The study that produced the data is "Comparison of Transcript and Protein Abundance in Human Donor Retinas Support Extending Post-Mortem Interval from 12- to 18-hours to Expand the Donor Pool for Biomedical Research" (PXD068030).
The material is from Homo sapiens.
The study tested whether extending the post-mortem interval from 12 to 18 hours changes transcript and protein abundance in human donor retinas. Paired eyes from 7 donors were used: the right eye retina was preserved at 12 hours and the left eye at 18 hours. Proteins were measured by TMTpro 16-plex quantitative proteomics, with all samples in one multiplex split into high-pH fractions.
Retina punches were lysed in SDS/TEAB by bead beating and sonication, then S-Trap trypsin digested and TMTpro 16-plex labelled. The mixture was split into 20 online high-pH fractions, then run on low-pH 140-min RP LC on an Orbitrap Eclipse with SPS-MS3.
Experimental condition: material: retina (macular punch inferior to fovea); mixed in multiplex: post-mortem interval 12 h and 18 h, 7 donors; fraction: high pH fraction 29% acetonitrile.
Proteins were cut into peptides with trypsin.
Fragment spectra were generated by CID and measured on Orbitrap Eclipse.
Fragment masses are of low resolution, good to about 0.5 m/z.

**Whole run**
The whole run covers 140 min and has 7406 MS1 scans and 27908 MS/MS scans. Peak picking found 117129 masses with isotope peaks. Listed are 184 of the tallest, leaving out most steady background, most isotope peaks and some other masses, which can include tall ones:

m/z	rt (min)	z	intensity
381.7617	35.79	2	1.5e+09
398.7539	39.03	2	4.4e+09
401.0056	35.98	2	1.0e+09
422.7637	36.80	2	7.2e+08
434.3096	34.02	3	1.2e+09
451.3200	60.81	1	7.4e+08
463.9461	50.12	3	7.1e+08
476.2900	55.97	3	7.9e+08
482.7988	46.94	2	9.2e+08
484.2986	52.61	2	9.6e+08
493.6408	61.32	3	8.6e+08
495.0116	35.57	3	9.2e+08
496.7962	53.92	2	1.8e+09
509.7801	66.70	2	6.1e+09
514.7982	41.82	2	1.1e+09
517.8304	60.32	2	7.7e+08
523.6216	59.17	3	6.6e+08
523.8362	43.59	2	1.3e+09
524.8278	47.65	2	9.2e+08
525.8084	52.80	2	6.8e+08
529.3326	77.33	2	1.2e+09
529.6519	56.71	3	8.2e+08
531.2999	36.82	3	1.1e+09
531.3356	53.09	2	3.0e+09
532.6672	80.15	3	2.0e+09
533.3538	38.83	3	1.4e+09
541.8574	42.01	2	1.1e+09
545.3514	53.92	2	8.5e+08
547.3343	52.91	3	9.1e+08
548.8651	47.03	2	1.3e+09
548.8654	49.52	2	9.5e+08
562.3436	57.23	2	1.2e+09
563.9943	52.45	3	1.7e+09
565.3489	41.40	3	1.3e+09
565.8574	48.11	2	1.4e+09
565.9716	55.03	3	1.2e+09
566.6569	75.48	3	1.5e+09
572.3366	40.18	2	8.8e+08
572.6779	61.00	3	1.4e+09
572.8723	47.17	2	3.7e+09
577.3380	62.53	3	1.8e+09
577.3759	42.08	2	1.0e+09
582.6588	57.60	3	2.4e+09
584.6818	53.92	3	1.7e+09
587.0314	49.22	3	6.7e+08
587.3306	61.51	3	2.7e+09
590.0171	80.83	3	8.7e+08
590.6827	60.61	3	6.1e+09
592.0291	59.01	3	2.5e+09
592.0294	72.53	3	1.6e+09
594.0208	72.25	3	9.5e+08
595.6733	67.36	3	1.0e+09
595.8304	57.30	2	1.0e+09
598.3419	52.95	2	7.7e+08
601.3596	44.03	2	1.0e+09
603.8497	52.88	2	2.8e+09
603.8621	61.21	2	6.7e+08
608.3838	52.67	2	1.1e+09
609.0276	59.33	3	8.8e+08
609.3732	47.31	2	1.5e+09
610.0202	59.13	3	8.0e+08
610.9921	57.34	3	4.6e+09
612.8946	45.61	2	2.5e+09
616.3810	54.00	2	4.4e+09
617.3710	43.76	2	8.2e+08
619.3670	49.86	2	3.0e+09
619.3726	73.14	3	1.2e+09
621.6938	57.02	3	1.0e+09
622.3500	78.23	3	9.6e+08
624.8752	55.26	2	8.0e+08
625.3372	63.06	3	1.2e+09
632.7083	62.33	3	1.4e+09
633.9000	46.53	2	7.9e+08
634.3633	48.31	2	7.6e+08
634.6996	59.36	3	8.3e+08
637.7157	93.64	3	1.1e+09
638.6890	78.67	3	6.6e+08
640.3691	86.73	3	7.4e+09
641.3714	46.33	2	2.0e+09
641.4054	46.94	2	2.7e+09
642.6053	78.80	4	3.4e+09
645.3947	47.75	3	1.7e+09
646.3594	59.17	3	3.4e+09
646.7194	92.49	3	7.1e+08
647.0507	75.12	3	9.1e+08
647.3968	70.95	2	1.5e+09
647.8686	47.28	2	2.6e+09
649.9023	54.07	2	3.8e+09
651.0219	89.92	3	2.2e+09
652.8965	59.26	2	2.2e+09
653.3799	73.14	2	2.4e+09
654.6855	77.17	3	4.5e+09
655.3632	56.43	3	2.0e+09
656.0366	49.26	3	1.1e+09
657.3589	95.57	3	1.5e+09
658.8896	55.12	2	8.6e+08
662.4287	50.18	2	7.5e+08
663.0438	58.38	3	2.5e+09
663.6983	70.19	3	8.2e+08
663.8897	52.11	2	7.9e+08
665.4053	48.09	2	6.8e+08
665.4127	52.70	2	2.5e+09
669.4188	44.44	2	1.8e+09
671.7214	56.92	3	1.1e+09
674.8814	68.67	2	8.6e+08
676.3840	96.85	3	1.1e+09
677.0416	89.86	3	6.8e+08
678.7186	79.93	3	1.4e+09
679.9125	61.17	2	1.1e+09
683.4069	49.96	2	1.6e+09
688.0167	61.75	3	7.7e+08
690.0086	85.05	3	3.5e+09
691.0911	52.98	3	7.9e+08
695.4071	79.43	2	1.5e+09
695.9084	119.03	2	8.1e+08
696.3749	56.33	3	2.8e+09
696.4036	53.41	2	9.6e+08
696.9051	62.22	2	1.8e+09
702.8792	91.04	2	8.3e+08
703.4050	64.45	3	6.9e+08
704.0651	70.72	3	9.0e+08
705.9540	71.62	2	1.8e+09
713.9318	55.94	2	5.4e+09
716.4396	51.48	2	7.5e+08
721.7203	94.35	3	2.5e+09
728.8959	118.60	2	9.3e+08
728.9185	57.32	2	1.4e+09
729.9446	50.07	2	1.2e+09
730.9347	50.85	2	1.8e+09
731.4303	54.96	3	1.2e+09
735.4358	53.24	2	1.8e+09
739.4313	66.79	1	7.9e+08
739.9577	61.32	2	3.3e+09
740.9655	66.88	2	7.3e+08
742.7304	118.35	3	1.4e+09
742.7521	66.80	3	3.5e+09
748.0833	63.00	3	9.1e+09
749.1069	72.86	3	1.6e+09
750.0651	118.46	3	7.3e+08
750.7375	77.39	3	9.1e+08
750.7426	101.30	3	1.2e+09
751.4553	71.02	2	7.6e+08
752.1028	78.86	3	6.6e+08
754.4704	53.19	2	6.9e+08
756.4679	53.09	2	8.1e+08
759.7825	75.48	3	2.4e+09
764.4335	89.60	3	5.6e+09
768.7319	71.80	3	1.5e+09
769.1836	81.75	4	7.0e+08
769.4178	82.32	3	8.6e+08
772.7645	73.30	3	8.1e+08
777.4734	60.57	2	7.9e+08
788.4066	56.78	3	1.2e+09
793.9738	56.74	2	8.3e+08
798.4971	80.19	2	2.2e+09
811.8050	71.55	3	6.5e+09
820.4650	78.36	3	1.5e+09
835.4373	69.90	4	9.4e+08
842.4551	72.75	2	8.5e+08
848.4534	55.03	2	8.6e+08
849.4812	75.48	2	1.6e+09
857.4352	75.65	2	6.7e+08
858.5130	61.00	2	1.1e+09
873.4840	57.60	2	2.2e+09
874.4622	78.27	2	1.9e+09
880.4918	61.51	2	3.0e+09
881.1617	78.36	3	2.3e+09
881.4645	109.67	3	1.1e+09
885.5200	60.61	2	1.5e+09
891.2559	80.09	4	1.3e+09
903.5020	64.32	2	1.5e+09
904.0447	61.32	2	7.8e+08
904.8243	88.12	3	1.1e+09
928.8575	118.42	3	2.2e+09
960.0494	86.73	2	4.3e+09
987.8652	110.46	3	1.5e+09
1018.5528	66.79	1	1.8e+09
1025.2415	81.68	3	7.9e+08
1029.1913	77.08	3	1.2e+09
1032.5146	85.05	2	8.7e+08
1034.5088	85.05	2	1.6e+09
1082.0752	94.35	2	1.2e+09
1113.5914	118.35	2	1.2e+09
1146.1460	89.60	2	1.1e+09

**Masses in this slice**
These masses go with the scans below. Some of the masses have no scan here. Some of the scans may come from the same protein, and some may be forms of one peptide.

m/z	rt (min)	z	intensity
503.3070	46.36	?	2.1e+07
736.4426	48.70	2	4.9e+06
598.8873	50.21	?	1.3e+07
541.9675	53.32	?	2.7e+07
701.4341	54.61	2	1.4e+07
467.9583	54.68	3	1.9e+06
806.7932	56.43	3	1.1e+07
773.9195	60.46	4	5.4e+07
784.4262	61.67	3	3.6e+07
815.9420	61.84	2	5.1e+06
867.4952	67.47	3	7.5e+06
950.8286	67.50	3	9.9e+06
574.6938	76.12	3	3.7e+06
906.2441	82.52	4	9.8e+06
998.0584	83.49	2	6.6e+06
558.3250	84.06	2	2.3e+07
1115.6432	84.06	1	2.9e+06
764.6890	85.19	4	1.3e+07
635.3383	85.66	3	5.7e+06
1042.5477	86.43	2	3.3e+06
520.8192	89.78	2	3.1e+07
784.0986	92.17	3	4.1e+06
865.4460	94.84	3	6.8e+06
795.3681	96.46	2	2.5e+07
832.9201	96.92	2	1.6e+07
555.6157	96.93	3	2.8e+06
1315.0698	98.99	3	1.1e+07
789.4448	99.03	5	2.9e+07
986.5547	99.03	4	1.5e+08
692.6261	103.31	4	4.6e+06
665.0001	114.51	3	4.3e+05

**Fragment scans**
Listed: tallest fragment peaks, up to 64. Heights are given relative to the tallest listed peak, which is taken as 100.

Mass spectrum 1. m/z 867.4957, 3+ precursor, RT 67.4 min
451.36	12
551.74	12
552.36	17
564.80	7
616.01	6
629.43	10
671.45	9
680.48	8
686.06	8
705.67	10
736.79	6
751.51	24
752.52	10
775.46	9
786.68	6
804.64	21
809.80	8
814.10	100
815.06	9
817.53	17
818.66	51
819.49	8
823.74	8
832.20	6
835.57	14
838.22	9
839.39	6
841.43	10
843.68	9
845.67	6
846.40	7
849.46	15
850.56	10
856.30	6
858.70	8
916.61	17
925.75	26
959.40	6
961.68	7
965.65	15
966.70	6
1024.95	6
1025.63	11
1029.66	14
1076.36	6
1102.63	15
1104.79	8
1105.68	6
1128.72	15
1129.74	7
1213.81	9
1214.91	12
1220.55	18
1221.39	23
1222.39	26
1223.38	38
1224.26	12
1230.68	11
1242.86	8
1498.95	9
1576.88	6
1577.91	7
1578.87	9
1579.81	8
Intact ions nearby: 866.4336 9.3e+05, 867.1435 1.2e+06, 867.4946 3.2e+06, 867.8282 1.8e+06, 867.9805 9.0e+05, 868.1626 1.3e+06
Match: [TMTpro]-VNVAEVLVNQGAHVDAQTK[TMTpro] (99%)
Protein: Ankyrin-3 (ANK3, Q12955)
Ions assigned:
y1: 451.36
y2: 552.36
y3: 680.48
y4: 751.51
y6: 965.65
y7: 1102.63
y9: 1230.68
y9++: 616.01
y11++: 736.79
y12++: 786.68
b5: 817.53
b6: 916.61
b7: 1029.66
b8: 1128.72
b9: 1242.86
b10++: 686.06
b12: 1498.95
b13++: 818.66
b15++: 925.75
b17++: 1024.95
y5-NH3: 849.46
b11-H2O++: 705.67
y4 isotope: 752.52
y5-NH3 isotope: 850.56
y6 isotope: 966.70
b8 isotope: 1129.74

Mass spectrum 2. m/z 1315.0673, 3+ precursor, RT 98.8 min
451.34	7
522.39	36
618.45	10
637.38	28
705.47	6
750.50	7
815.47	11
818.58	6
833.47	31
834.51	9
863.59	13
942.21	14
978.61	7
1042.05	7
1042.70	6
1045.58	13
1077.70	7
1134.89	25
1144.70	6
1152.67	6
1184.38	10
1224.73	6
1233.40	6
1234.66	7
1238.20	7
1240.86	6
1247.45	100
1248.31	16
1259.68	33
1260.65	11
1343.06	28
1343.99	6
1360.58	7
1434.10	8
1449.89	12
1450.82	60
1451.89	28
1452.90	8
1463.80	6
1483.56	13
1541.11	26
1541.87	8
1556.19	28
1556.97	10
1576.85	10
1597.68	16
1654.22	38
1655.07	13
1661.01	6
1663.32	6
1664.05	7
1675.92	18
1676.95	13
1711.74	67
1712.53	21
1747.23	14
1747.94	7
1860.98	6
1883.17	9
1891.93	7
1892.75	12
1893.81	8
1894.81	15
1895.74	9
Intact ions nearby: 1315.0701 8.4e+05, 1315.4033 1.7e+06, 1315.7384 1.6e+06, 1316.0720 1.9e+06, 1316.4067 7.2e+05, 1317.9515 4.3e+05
Match: [TMTpro]-ELASQPDVDGFLVGGASLK[TMTpro]PEFVDIIN[Deamidated]AK[TMTpro] (99%)
Protein: Triosephosphate isomerase (TPI1, P60174)
Ions assigned:
y1: 451.34
y2: 522.39
y3: 637.38
y4: 750.50
y5: 863.59
y6: 978.61
y8: 1224.73
y10: 1450.82
y11: 1883.17
y11++: 942.21
y13++: 1042.05
y16++: 1134.89
y17++: 1184.38
y18++: 1240.86
y20++: 1343.06
y22++: 1449.89
y24++: 1556.19
y26++: 1663.32
b3: 618.45
b4: 705.47
b5: 833.47
b7: 1045.58
b8: 1144.70
b9: 1259.68
b11: 1463.80
b12: 1576.85
b13: 1675.92
b16: 1860.98
b19++: 1247.45
b21++: 1360.58
b22++: 1434.10
b23++: 1483.56
b24++: 1541.11
b25++: 1597.68
b26++: 1654.22
b27++: 1711.74
b5-H2O: 815.47
b19-H2O++: 1238.20
b28++ or y28-NH3++: 1747.23
b5 isotope: 834.51
b9 isotope: 1260.65
y10 isotope: 1451.89
b13 isotope: 1676.95

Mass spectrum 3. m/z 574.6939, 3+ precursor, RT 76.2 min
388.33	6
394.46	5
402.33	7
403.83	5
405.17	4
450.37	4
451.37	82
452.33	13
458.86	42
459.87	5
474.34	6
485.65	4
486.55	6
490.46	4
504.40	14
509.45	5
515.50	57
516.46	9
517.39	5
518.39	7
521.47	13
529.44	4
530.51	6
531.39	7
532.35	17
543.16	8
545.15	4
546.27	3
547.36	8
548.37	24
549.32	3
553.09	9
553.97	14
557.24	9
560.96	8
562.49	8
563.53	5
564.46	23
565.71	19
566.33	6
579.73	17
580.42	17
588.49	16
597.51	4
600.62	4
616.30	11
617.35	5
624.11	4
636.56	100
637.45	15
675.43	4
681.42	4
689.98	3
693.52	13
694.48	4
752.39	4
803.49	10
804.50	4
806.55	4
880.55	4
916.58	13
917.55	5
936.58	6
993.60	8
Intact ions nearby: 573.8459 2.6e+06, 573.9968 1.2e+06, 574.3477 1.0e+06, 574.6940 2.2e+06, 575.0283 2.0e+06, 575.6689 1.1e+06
Match: [TMTpro]-LQQEILELK[TMTpro] (55%); else [TMTpro]-ELQIQLELK[TMTpro] (35%)
The evidence is split between these peptides.
Ions assigned, assuming the first:
y1: 451.37
y2: 564.46
y3: 693.52
y4: 806.55
y4++: 403.83
b4: 803.49
b5: 916.58
b5++: 458.86
b6++: 515.50
b8++: 636.56
y3-H2O: 675.43
a2: 518.39
y1 isotope: 452.33
y3 isotope: 694.48
b4 isotope: 804.50
b5 isotope: 917.55

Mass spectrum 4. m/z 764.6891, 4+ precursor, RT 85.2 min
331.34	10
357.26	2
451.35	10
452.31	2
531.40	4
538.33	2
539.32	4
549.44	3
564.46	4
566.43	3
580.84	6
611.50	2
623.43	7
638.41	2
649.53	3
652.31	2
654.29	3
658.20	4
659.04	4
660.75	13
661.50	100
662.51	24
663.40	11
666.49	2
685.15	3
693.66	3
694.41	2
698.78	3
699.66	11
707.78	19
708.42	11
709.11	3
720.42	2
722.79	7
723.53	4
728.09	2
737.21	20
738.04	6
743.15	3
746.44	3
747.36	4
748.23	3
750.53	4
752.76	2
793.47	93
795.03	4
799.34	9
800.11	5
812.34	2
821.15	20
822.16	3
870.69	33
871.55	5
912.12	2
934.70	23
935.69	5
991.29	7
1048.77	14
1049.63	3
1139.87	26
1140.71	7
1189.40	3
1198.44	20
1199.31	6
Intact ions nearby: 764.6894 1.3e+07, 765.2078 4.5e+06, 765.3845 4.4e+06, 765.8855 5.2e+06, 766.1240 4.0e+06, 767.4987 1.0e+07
Match: [TMTpro]-YQDTPGVEHIPVVQIDLSVPLK[TMTpro] (99%)
Protein: AP-3 complex subunit delta-1 (AP3D1, O14617)
Ions assigned:
y1: 451.35
y2: 564.46
y3: 661.50
y3++: 331.34
y10++: 708.42
b4: 812.34
b13++: 870.69
b14++: 934.70
b16++: 1048.77
b19++: 1198.44
b18-H2O++: 1139.87
b12++ or y20+++: 821.15
y1 isotope: 452.31
y3 isotope: 662.51

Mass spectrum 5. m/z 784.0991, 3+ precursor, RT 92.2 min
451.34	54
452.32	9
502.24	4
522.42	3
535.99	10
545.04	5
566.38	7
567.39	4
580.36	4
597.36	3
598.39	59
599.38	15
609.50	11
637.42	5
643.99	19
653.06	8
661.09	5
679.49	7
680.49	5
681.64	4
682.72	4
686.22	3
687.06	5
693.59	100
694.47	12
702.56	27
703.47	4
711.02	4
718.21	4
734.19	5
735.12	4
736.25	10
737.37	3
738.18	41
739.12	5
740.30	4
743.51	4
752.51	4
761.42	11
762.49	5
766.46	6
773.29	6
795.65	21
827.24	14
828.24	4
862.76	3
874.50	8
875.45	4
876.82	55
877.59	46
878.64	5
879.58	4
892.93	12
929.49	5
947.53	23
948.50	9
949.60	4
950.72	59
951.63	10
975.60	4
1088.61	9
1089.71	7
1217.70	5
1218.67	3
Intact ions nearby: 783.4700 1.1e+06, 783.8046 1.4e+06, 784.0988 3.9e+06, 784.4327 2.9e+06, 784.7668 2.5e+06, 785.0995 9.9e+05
Match: [TMTpro]-GLGENVTIESVADYFK[TMTpro] (99%)
Protein: RNA-binding protein FUS (FUS, P35637)
Ions assigned:
y1: 451.34
y2: 598.39
y3: 761.42
y5: 947.53
b6: 874.50
b7: 975.60
b8: 1088.61
b9: 1217.70
b9++: 609.50
b11++: 702.56
b12++: 738.18
b13++: 795.65
b14++: 876.82
b15++: 950.72
y2-H2O: 580.36
b8-H2O++: 535.99
b10-H2O++: 643.99
b11-H2O++: 693.59
y1 isotope: 452.32
y2 isotope: 599.38
y3 isotope: 762.49
b6 isotope: 875.45
y5 isotope: 948.50
b8 isotope: 1089.71
b9 isotope: 1218.67

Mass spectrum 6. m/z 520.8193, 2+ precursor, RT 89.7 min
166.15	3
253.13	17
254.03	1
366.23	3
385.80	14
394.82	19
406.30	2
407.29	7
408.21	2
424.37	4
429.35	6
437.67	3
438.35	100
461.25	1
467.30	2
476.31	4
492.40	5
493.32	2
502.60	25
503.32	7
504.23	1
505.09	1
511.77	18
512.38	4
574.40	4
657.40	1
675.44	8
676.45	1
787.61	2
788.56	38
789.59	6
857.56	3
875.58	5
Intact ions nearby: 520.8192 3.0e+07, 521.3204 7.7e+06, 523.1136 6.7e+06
Match: [TMTpro]-GVLTLSF (99%)
Protein: Phosphopentomutase (PGM2, Q96G03)
Ions assigned:
y1: 166.15
y2: 253.13
y3: 366.23
y4: 467.30
b3: 574.40
b4: 675.44
b5: 788.56
b6: 875.58
b6-H2O: 857.56
p-H2O++: 511.77
b4 isotope: 676.45
b5 isotope: 789.59

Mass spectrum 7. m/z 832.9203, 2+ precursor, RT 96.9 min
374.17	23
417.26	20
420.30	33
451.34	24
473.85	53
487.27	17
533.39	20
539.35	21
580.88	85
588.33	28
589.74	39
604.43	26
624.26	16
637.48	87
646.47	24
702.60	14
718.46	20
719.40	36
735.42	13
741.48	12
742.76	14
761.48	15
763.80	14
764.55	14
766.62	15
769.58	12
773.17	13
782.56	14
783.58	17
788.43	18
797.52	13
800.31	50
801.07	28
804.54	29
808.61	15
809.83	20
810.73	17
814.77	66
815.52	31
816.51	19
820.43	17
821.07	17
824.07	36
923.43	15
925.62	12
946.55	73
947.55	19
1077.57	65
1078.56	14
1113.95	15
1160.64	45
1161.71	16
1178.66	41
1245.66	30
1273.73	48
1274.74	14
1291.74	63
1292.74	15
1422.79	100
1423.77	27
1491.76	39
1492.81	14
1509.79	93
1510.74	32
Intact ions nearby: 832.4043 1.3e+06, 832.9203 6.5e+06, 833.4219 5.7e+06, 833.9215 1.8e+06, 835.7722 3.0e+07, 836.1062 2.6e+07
Match: [TMTpro]-DLANDIMTLMSH (99%)
Protein: AP-3 complex subunit delta-1 (AP3D1, O14617)
Ions assigned:
y3: 374.17
y4: 487.27
y5: 588.33
y6: 719.40
y11: 1245.66
b1: 420.30
b2: 533.39
b3: 604.43
b4: 718.46
b6: 946.55
b7: 1077.57
b8: 1178.66
b9: 1291.74
b10: 1422.79
b11: 1509.79
b5-H2O: 815.52
b8-H2O: 1160.64
b9-H2O: 1273.73
b11-H2O: 1491.76
p-H2O++: 824.07
b7 isotope: 1078.56
b8-H2O isotope: 1161.71
b9 isotope: 1292.74
b10 isotope: 1423.77
b11 isotope: 1510.74

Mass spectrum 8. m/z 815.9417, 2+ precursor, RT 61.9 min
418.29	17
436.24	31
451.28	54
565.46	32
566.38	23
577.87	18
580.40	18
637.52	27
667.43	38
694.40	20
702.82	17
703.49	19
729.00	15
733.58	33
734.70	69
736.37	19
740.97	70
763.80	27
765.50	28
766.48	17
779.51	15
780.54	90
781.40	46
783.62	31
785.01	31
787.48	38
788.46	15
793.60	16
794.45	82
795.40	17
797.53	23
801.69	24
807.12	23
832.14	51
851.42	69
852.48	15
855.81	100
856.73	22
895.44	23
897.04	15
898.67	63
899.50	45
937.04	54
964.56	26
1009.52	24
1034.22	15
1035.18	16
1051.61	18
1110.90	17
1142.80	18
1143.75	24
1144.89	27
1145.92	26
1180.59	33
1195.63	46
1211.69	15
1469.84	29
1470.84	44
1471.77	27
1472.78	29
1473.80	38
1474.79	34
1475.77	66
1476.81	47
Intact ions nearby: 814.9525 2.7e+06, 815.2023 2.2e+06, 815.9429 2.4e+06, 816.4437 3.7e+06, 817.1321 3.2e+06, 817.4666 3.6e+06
Match: [TMTpro]-MWNDLSEK[TMTpro] (99%)
Protein: Nucleolar transcription factor 1 (UBTF, P17480)
Ions assigned:
y1: 451.28
y2: 580.40
y3: 667.43
y4: 780.54
y5: 895.44
y6: 1009.52
y7: 1195.63
b1: 436.24
b3: 736.37
b4: 851.42
b5: 964.56
b6: 1051.61
b7: 1180.59
p-H2O++: 807.12
y4 isotope: 781.40
b4 isotope: 852.48

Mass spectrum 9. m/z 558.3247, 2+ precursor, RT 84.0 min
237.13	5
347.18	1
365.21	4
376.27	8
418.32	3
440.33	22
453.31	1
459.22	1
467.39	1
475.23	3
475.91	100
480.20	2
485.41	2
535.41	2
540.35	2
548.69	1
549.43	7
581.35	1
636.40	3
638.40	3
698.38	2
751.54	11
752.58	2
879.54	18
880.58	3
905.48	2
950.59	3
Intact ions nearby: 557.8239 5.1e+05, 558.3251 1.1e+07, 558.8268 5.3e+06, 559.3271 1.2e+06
Match: [TMTpro]-LYGIQAF (99%)
Protein: GrpE protein homolog 1, mitochondrial (GRPEL1, Q9HAV7)
Ions assigned:
y2: 237.13
y3: 365.21
y6: 698.38
b1: 418.32
b2: 581.35
b3: 638.40
b4: 751.54
b5: 879.54
b6: 950.59
y3-H2O: 347.18
p-H2O++: 549.43
b4 isotope: 752.58
b5 isotope: 880.58

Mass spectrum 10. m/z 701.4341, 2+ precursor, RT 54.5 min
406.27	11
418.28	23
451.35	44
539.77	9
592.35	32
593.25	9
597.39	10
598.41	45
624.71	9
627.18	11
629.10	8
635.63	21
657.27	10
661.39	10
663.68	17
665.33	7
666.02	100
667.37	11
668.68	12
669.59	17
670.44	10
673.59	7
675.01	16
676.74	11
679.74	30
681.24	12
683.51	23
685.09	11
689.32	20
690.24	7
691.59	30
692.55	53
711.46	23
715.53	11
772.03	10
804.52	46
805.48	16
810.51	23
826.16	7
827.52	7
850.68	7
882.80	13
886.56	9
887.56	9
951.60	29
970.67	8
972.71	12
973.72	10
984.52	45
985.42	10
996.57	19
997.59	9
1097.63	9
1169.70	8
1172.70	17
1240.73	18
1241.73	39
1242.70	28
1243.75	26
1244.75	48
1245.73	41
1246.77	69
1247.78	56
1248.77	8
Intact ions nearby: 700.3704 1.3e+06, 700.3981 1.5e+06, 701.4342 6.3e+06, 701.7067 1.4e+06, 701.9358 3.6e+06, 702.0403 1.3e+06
Match: [TMTpro]-TGEVIFK[TMTpro] (99%)
Protein: BBSome complex member BBS2 (BBS2, Q9BXC9)
Ions assigned:
y1: 451.35
y2: 598.41
y3: 711.46
y4: 810.51
y6: 996.57
b1: 406.27
b3: 592.35
b5: 804.52
b6: 951.60
b4-H2O: 673.59
p-H2O++: 692.55
b3 isotope: 593.25
b5 isotope: 805.48
y6 isotope: 997.59

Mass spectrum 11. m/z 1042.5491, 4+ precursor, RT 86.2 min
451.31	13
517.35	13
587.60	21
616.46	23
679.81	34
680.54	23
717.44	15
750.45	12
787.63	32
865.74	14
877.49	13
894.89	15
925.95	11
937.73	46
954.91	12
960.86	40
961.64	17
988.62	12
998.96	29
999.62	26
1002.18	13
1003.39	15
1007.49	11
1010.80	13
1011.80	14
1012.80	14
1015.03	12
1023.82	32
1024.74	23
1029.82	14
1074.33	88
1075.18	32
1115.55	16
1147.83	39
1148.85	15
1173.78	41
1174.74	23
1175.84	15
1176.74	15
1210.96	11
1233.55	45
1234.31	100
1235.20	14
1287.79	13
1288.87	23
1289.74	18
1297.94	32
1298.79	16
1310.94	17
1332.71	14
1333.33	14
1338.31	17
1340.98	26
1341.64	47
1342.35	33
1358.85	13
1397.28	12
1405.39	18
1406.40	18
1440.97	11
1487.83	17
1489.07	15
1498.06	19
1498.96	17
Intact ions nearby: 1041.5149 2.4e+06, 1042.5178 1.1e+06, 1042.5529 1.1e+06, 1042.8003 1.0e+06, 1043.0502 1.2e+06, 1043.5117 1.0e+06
Match: [TMTpro]-VLVTN[Deamidated]GANVNAQSQNGFTPLYMAAQENHLEVVK[TMTpro] at M+1 (30%); else other (70%)
Protein: Ankyrin-3 (ANK3, Q12955), if the peptide is right
Ions assigned:
y1: 451.31
y15++: 1023.82
y16++: 1074.33
y17++: 1147.83
y19++: 1233.55
y21++: 1340.98
b2: 517.35
b3: 616.46
b4: 717.44
b9: 1173.78
b10: 1287.79
b11: 1358.85
b13++: 787.63
y23+++ or b7: 960.86
b9 isotope: 1174.74

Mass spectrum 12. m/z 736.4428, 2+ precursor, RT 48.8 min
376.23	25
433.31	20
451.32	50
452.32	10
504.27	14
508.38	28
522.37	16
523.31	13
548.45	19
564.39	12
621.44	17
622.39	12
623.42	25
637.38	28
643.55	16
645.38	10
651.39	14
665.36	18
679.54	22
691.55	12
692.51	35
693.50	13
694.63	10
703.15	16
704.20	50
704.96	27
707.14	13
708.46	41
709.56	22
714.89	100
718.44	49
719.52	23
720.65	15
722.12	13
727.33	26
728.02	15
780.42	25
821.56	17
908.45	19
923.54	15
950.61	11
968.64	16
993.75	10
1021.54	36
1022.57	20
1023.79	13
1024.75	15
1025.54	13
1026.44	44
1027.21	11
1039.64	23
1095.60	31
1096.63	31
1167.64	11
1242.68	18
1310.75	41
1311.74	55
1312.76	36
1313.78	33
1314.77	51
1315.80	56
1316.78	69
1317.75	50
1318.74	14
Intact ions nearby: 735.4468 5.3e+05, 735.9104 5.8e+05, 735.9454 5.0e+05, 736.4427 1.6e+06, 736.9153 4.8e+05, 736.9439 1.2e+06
Match: [TMTpro]-AQFEQLK[TMTpro] (50%); else [TMTpro]-QAFEQIK[TMTpro] (35%); else other (15%)
The evidence is split between these peptides.
Ions assigned, assuming the first:
y1: 451.32
y2: 564.39
y3: 692.51
y4: 821.56
y5: 968.64
y6: 1096.63
b1: 376.23
b2: 504.27
b3: 651.39
b4: 780.42
b5: 908.45
b6: 1021.54
y1-H2O: 433.31
a3: 623.42
p-H2O++: 727.33
y1 isotope: 452.32
y3 isotope: 693.50
b6 isotope: 1022.57

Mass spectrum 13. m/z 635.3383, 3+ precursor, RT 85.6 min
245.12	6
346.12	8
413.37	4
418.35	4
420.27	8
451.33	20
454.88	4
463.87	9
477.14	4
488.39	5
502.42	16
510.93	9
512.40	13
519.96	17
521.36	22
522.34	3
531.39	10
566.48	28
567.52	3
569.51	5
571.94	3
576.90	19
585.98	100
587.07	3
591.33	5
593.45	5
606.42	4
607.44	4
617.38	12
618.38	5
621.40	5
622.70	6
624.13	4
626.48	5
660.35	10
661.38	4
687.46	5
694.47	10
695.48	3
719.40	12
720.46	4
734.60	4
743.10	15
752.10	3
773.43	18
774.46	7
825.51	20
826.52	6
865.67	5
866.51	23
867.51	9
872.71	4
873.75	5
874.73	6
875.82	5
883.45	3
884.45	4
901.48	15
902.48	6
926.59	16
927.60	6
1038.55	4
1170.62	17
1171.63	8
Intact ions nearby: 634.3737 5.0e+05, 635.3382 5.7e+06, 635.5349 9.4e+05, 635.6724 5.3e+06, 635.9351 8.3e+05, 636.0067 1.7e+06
Match: [TMTpro]-DWLFHQIEENLR (99%)
Protein: Protein TANC1 (TANC1, Q9C0D5)
Ions assigned:
y4: 531.39
y5: 660.35
y6: 773.43
y7: 901.48
y7++: 451.33
y8: 1038.55
y8++: 519.96
y9++: 593.45
b1: 420.27
b2: 606.42
b3: 719.40
b4: 866.51
b5++: 502.42
b6++: 566.48
b8++: 687.46
b9++: 752.10
b11++: 865.67
y7-H2O: 883.45
y7-NH3: 884.45
y8-H2O++: 510.93
y11++ or b9-H2O++: 743.10
y5 isotope: 661.38
b3 isotope: 720.46
y6 isotope: 774.46
b4 isotope: 867.51
y7 isotope: 902.48

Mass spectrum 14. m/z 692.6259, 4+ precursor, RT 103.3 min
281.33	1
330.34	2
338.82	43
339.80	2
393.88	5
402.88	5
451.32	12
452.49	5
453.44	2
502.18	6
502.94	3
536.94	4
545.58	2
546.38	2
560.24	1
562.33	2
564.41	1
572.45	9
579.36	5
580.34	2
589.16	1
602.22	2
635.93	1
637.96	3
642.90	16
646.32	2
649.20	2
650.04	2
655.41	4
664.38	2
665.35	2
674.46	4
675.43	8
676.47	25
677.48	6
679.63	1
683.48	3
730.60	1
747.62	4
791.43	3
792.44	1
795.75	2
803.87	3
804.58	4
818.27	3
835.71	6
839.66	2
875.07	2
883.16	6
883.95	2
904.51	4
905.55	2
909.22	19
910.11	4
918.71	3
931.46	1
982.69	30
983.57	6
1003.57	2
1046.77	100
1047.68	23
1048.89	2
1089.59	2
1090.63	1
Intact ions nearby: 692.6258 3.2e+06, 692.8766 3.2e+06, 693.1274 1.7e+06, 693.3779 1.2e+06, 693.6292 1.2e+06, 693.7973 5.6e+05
Match: [TMTpro]-ELN[Deamidated]ELVSAIEEHFFQPQK[TMTpro] (95%)
Protein: Phosphopentomutase (PGM2, Q96G03)
Ions assigned:
y1: 451.32
y2: 579.36
y3: 676.47
y3++: 338.82
y4: 804.58
y4++: 402.88
y9++: 747.62
y10++: 803.87
y12++: 883.16
b4: 791.43
b5: 904.51
b9++: 637.96
b13++: 909.22
b14++: 982.69
b15++: 1046.77
y2-NH3: 562.33
b8-H2O++: 572.45
y1 isotope: 452.49
y2 isotope: 580.34
y3 isotope: 677.48
b4 isotope: 792.44
b5 isotope: 905.55

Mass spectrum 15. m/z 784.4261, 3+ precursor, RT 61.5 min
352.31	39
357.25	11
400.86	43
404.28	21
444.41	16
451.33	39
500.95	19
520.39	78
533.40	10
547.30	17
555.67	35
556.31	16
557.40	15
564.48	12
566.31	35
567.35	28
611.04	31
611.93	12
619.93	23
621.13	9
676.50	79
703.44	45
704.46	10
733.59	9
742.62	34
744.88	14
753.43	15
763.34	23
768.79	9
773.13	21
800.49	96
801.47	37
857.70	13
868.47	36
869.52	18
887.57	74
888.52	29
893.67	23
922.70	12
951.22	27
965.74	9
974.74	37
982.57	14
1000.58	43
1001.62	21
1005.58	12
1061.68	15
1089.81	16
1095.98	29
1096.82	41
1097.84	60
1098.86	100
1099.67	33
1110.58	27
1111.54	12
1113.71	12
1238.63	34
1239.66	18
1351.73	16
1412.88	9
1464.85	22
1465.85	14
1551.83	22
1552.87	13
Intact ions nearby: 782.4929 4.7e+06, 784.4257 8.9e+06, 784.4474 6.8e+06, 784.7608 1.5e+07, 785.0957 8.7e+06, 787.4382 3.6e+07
Match: [TMTpro]-VYWDNGAQIISPHDK[TMTpro] (99%)
Protein: Phosphopentomutase (PGM2, Q96G03)
Ions assigned:
y1: 451.33
y2: 566.31
y3: 703.44
y3++: 352.31
y4: 800.49
y4++: 400.86
y5: 887.57
y5++: 444.41
y6: 1000.58
y6++: 500.95
y7: 1113.71
y11++: 742.62
y14++: 974.74
b1: 404.28
b3: 753.43
b4: 868.47
b6++: 520.39
b7: 1110.58
b7++: 555.67
b8: 1238.63
b8++: 619.93
b9: 1351.73
b9++: 676.50
b10: 1464.85
b11: 1551.83
b13++: 893.67
b14++: 951.22
y14-H2O++: 965.74
b8-H2O++: 611.04
b5 or y6-H2O: 982.57
y3 isotope: 704.46
y4 isotope: 801.47
y5 isotope: 888.52
y6 isotope: 1001.62
b7 isotope: 1111.54
b8 isotope: 1239.66
b10 isotope: 1465.85
b11 isotope: 1552.87

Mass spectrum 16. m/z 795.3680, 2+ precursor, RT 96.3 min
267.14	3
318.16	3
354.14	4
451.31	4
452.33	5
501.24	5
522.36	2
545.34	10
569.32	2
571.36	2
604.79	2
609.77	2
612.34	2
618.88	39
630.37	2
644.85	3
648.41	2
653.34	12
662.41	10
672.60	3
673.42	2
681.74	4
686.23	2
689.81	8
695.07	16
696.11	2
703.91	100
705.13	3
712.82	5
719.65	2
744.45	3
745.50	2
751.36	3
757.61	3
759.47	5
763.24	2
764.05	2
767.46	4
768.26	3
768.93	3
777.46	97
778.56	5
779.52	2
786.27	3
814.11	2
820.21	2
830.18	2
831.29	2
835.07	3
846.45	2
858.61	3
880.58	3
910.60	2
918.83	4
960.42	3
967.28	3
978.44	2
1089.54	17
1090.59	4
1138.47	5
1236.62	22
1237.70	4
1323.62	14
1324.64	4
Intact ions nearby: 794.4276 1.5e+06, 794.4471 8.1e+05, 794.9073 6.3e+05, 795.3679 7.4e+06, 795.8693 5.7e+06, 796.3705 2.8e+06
Match: [TMTpro]-FC[Carbamidomethyl]FSNEFSTF (99%)
Protein: Transmembrane emp24 domain-containing protein 7 (TMED7, Q9Y3B3) (or a close relative)
Ions assigned:
y2: 267.14
y3: 354.14
y4: 501.24
y5: 630.37
y6: 744.45
y7: 831.29
y8: 978.44
y9: 1138.47
b1: 452.33
b3: 759.47
b4: 846.45
b6: 1089.54
b7: 1236.62
b8: 1323.62
b6 isotope: 1090.59
b7 isotope: 1237.70
b8 isotope: 1324.64

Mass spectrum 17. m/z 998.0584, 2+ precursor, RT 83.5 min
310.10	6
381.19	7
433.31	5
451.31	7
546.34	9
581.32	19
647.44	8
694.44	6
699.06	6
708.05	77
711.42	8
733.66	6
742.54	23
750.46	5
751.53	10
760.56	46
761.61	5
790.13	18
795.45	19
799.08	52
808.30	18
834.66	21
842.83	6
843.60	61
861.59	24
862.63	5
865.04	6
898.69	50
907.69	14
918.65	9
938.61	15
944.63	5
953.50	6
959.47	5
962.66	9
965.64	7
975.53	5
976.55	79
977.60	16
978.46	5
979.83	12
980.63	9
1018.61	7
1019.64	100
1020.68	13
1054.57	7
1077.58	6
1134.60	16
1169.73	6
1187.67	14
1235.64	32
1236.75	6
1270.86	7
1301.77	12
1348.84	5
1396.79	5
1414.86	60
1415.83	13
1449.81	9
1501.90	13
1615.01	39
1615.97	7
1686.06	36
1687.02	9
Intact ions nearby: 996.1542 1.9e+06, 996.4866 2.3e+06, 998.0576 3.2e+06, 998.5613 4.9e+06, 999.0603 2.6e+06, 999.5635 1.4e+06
Match: [TMTpro]-QITITGTPANISLAQY (99%)
Protein: Poly(rC)-binding protein 3 (PCBP3, P57721)
Ions assigned:
y2: 310.10
y3: 381.19
y5: 581.32
y6: 694.44
y9: 976.55
y10: 1077.58
y11: 1134.60
y12: 1235.64
y13: 1348.84
y14: 1449.81
b1: 433.31
b2: 546.34
b3: 647.44
b4: 760.56
b5: 861.59
b6: 918.65
b7: 1019.64
b9: 1187.67
b10: 1301.77
b11: 1414.86
b12: 1501.90
b13: 1615.01
b14: 1686.06
y9-NH3: 959.47
b4-H2O: 742.54
b5-H2O: 843.60
b9-H2O: 1169.73
b11-H2O: 1396.79
b4 isotope: 761.61
b5 isotope: 862.63
y9 isotope: 977.60
b7 isotope: 1020.68
y12 isotope: 1236.75
b11 isotope: 1415.83
b13 isotope: 1615.97
b14 isotope: 1687.02

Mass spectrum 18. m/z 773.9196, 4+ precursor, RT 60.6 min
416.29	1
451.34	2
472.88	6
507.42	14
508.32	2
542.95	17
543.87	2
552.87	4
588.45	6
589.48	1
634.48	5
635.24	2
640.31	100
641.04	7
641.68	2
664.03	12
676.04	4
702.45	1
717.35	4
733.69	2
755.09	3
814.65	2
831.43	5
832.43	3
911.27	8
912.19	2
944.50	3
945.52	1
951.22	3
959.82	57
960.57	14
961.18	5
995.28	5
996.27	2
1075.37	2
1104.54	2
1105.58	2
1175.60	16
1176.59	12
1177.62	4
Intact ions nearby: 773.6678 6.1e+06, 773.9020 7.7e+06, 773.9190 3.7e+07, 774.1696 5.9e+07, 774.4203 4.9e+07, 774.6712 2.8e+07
Match: [TMTpro]-YYAELC[Carbamidomethyl]APPGNSDPEQLK[TMTpro]K[TMTpro] (99%)
Protein: Phosphopentomutase (PGM2, Q96G03)
Ions assigned:
y1: 451.34
y6++: 676.04
y7++: 733.69
y11++: 911.27
y12++: 959.82
y12+++: 640.31
y13++: 995.28
y13+++: 664.03
y14++: 1075.37
y14+++: 717.35
b4: 831.43
b5: 944.50
b6: 1104.54
b7: 1175.60
b4 isotope: 832.43
b5 isotope: 945.52
b6 isotope: 1105.58
b7 isotope: 1176.59

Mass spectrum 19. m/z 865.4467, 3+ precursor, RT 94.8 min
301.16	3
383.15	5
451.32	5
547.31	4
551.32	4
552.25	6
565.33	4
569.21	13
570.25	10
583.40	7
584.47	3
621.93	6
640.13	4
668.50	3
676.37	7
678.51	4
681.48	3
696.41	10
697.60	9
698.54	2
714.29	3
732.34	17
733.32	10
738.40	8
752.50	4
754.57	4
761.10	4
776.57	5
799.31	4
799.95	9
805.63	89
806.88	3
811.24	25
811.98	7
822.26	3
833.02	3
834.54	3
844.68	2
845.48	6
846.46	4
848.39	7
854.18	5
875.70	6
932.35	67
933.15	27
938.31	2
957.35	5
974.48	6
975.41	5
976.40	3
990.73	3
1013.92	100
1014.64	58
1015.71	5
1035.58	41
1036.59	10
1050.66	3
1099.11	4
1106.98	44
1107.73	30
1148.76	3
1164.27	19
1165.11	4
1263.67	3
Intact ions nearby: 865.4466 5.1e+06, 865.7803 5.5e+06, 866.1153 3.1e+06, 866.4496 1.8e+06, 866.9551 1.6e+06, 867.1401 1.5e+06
Match: unidentified

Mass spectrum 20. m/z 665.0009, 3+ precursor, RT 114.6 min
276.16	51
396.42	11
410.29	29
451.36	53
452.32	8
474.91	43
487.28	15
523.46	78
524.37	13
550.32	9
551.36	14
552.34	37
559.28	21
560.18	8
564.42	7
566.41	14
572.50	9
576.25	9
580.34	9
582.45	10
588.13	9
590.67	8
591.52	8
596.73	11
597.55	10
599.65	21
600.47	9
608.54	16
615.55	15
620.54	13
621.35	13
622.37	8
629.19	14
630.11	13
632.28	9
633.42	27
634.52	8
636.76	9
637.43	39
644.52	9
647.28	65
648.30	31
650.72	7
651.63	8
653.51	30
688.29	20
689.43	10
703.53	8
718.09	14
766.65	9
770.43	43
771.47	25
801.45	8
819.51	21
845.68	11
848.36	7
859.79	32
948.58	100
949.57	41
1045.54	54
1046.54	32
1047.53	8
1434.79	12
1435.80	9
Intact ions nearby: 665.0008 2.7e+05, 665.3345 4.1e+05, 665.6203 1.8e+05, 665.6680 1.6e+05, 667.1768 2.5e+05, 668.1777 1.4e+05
Match: [TMTpro]-ALSGWEPFIEPWPC[Carbamidomethyl] (99%)
Protein: Intermembrane lipid transfer protein VPS13D (VPS13D, Q5THJ4)
Ions assigned:
y2: 276.16
y4: 559.28
y5: 688.29
y6: 801.45
y8: 1045.54
b4: 633.42
b5: 819.51
b5++: 410.29
b6: 948.58
b7++: 523.46
b8++: 596.73
b9++: 653.51
b10: 1434.79
b10++: 718.09
b11++: 766.65
b12++: 859.79
b9-H2O++: 644.52
b6++ or y7++: 474.91
y4 isotope: 560.18
b4 isotope: 634.52
y5 isotope: 689.43
b6 isotope: 949.57
y8 isotope: 1046.54
b10 isotope: 1435.80

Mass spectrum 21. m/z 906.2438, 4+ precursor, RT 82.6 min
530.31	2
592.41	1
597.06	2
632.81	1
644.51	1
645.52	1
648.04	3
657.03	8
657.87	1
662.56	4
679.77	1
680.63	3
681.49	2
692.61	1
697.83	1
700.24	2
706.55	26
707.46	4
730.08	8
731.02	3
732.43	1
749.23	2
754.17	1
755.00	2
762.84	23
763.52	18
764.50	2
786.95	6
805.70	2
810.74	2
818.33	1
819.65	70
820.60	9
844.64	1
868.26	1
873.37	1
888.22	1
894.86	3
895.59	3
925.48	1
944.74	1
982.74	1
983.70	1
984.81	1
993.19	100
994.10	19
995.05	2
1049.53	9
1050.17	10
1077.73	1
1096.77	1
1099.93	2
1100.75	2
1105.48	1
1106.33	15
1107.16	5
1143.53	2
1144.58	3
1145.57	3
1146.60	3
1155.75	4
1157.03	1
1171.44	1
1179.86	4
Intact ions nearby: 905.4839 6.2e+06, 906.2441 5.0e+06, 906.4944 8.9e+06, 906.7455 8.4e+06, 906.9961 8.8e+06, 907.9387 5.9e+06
Match: no peptide assigned

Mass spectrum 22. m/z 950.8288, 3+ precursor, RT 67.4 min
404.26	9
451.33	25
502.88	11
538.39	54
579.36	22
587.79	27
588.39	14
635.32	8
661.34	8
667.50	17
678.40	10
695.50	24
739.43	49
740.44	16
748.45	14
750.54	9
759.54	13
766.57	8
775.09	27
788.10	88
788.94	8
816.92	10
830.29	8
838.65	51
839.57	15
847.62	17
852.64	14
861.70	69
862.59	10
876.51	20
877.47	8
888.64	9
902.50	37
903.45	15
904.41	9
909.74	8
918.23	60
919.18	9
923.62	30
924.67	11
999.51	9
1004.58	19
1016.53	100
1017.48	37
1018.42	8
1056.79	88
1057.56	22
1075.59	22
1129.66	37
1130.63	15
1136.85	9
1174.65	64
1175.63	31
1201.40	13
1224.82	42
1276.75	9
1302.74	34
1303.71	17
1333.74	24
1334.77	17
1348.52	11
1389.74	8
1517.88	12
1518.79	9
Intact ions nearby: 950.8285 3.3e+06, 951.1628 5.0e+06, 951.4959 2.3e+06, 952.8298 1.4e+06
Match: [TMTpro]-SDQLQQAVQSQGFINYC[Carbamidomethyl]QK[TMTpro] (99%)
Protein: Protein transport protein Sec31A (SEC31A, O94979)
Ions assigned:
y1: 451.33
y2: 579.36
y3: 739.43
y4: 902.50
y5: 1016.53
y6: 1129.66
y7: 1276.75
y8: 1333.74
y8++: 667.50
y10++: 775.09
y11++: 838.65
y12++: 888.64
b3: 635.32
b4: 748.45
b5: 876.51
b6: 1004.58
b7: 1075.59
b7++: 538.39
b8: 1174.65
b9: 1302.74
b10: 1389.74
b10++: 695.50
b11: 1517.88
b11++: 759.54
b12++: 788.10
b13++: 861.70
b14++: 918.23
b16++: 1056.79
b17++: 1136.85
y5-NH3: 999.51
b11-H2O++: 750.54
b13-H2O++: 852.64
y3 isotope: 740.44
b5 isotope: 877.47
y4 isotope: 903.45
y5 isotope: 1017.48
y6 isotope: 1130.63
b8 isotope: 1175.63
b9 isotope: 1303.71
y8 isotope: 1334.77
b11 isotope: 1518.79

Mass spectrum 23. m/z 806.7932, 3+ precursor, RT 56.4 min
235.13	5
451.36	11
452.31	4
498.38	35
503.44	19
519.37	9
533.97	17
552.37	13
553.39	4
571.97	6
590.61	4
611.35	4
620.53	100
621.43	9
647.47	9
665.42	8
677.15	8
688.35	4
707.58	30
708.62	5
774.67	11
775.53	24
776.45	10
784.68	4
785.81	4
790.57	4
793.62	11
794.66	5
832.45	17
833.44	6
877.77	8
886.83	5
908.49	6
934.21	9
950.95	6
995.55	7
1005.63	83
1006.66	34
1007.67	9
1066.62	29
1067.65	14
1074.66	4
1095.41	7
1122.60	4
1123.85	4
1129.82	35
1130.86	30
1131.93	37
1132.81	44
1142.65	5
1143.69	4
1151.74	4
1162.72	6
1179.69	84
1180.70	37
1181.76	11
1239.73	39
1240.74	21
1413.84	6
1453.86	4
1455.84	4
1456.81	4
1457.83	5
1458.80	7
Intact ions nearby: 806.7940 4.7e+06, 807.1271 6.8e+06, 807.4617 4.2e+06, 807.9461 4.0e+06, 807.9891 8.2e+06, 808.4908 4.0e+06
Match: [TMTpro]-TIQGQYAIPHPDQLTK[TMTpro] (99%)
Protein: Poly(rC)-binding protein 3 (PCBP3, P57721)
Ions assigned:
y1: 451.36
y2: 552.37
y3: 665.42
y4: 793.62
y5: 908.49
y6: 1005.63
y6++: 503.44
y7: 1142.65
y7++: 571.97
y8: 1239.73
y8++: 620.53
y9++: 677.15
b2: 519.37
b3: 647.47
b5: 832.45
b6: 995.55
b6++: 498.38
b7: 1066.62
b7++: 533.97
b8: 1179.69
b8++: 590.61
b10: 1413.84
b10++: 707.58
b14++: 934.21
y4-H2O: 775.53
y8-H2O++: 611.35
b8-NH3: 1162.72
y1 isotope: 452.31
y2 isotope: 553.39
y4-H2O isotope: 776.45
y4 isotope: 794.66
b5 isotope: 833.44
y6 isotope: 1006.66
b7 isotope: 1067.65
y7 isotope: 1143.69
b8 isotope: 1180.70
y8 isotope: 1240.74

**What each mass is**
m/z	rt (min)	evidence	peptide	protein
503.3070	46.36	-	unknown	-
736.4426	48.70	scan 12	[TMTpro]-AQFEQLK[TMTpro] (only a guess)	-
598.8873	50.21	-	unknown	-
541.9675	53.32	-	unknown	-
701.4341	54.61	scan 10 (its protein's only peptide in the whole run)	[TMTpro]-TGEVIFK[TMTpro]	BBS2 (rests on one peptide)
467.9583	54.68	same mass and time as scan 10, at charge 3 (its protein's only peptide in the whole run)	[TMTpro]-TGEVIFK[TMTpro]	BBS2 (rests on one peptide)
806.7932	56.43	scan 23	[TMTpro]-TIQGQYAIPHPDQLTK[TMTpro]	PCBP3
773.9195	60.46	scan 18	[TMTpro]-YYAELC[Carbamidomethyl]APPGNSDPEQLK[TMTpro]K[TMTpro]	PGM2
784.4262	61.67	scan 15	[TMTpro]-VYWDNGAQIISPHDK[TMTpro]	PGM2
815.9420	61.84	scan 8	[TMTpro]-MWNDLSEK[TMTpro]	UBTF
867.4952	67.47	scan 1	[TMTpro]-VNVAEVLVNQGAHVDAQTK[TMTpro]	ANK3
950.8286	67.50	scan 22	[TMTpro]-SDQLQQAVQSQGFINYC[Carbamidomethyl]QK[TMTpro]	SEC31A
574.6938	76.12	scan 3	[TMTpro]-LQQEILELK[TMTpro] (uncertain)	-
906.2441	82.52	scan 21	unknown	-
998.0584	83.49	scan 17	[TMTpro]-QITITGTPANISLAQY	PCBP3
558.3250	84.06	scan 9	[TMTpro]-LYGIQAF	GRPEL1
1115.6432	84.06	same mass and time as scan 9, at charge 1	[TMTpro]-LYGIQAF	GRPEL1
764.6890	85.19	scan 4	[TMTpro]-YQDTPGVEHIPVVQIDLSVPLK[TMTpro]	AP3D1
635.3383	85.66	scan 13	[TMTpro]-DWLFHQIEENLR	TANC1
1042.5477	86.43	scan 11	[TMTpro]-VLVTN[Deamidated]GANVNAQSQNGFTPLYMAAQENHLEVVK[TMTpro] at M+1 (only a guess)	ANK3, if the peptide is right
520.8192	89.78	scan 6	[TMTpro]-GVLTLSF	PGM2
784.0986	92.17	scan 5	[TMTpro]-GLGENVTIESVADYFK[TMTpro]	FUS
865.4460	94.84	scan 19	unknown	-
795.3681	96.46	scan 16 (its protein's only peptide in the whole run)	[TMTpro]-FC[Carbamidomethyl]FSNEFSTF	TMED7 (or a close relative) (rests on one peptide)
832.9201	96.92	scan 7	[TMTpro]-DLANDIMTLMSH	AP3D1
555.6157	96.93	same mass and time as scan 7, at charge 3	[TMTpro]-DLANDIMTLMSH	AP3D1
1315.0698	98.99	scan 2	[TMTpro]-ELASQPDVDGFLVGGASLK[TMTpro]PEFVDIIN[Deamidated]AK[TMTpro]	TPI1
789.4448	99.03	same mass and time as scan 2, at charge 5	[TMTpro]-ELASQPDVDGFLVGGASLK[TMTpro]PEFVDIIN[Deamidated]AK[TMTpro]	TPI1
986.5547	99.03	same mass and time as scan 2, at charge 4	[TMTpro]-ELASQPDVDGFLVGGASLK[TMTpro]PEFVDIIN[Deamidated]AK[TMTpro]	TPI1
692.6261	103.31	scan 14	[TMTpro]-ELN[Deamidated]ELVSAIEEHFFQPQK[TMTpro]	PGM2
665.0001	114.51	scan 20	[TMTpro]-ALSGWEPFIEPWPC[Carbamidomethyl]	VPS13D

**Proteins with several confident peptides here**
- Scans 4 and 7: 2 peptides of AP-3 complex subunit delta-1 (AP3D1, O14617). These scans cover residues 146-157 and 693-714 of its 1153 residues.
- Scans 6, 14, 15 and 18: 4 peptides of Phosphopentomutase (PGM2, Q96G03). These scans cover residues 176-190, 301-307 and 568-604 of its 612 residues.
- Scans 17 and 23: 2 peptides of Poly(rC)-binding protein 3 (PCBP3, P57721). These scans cover residues 228-243 and 340-355 of its 371 residues.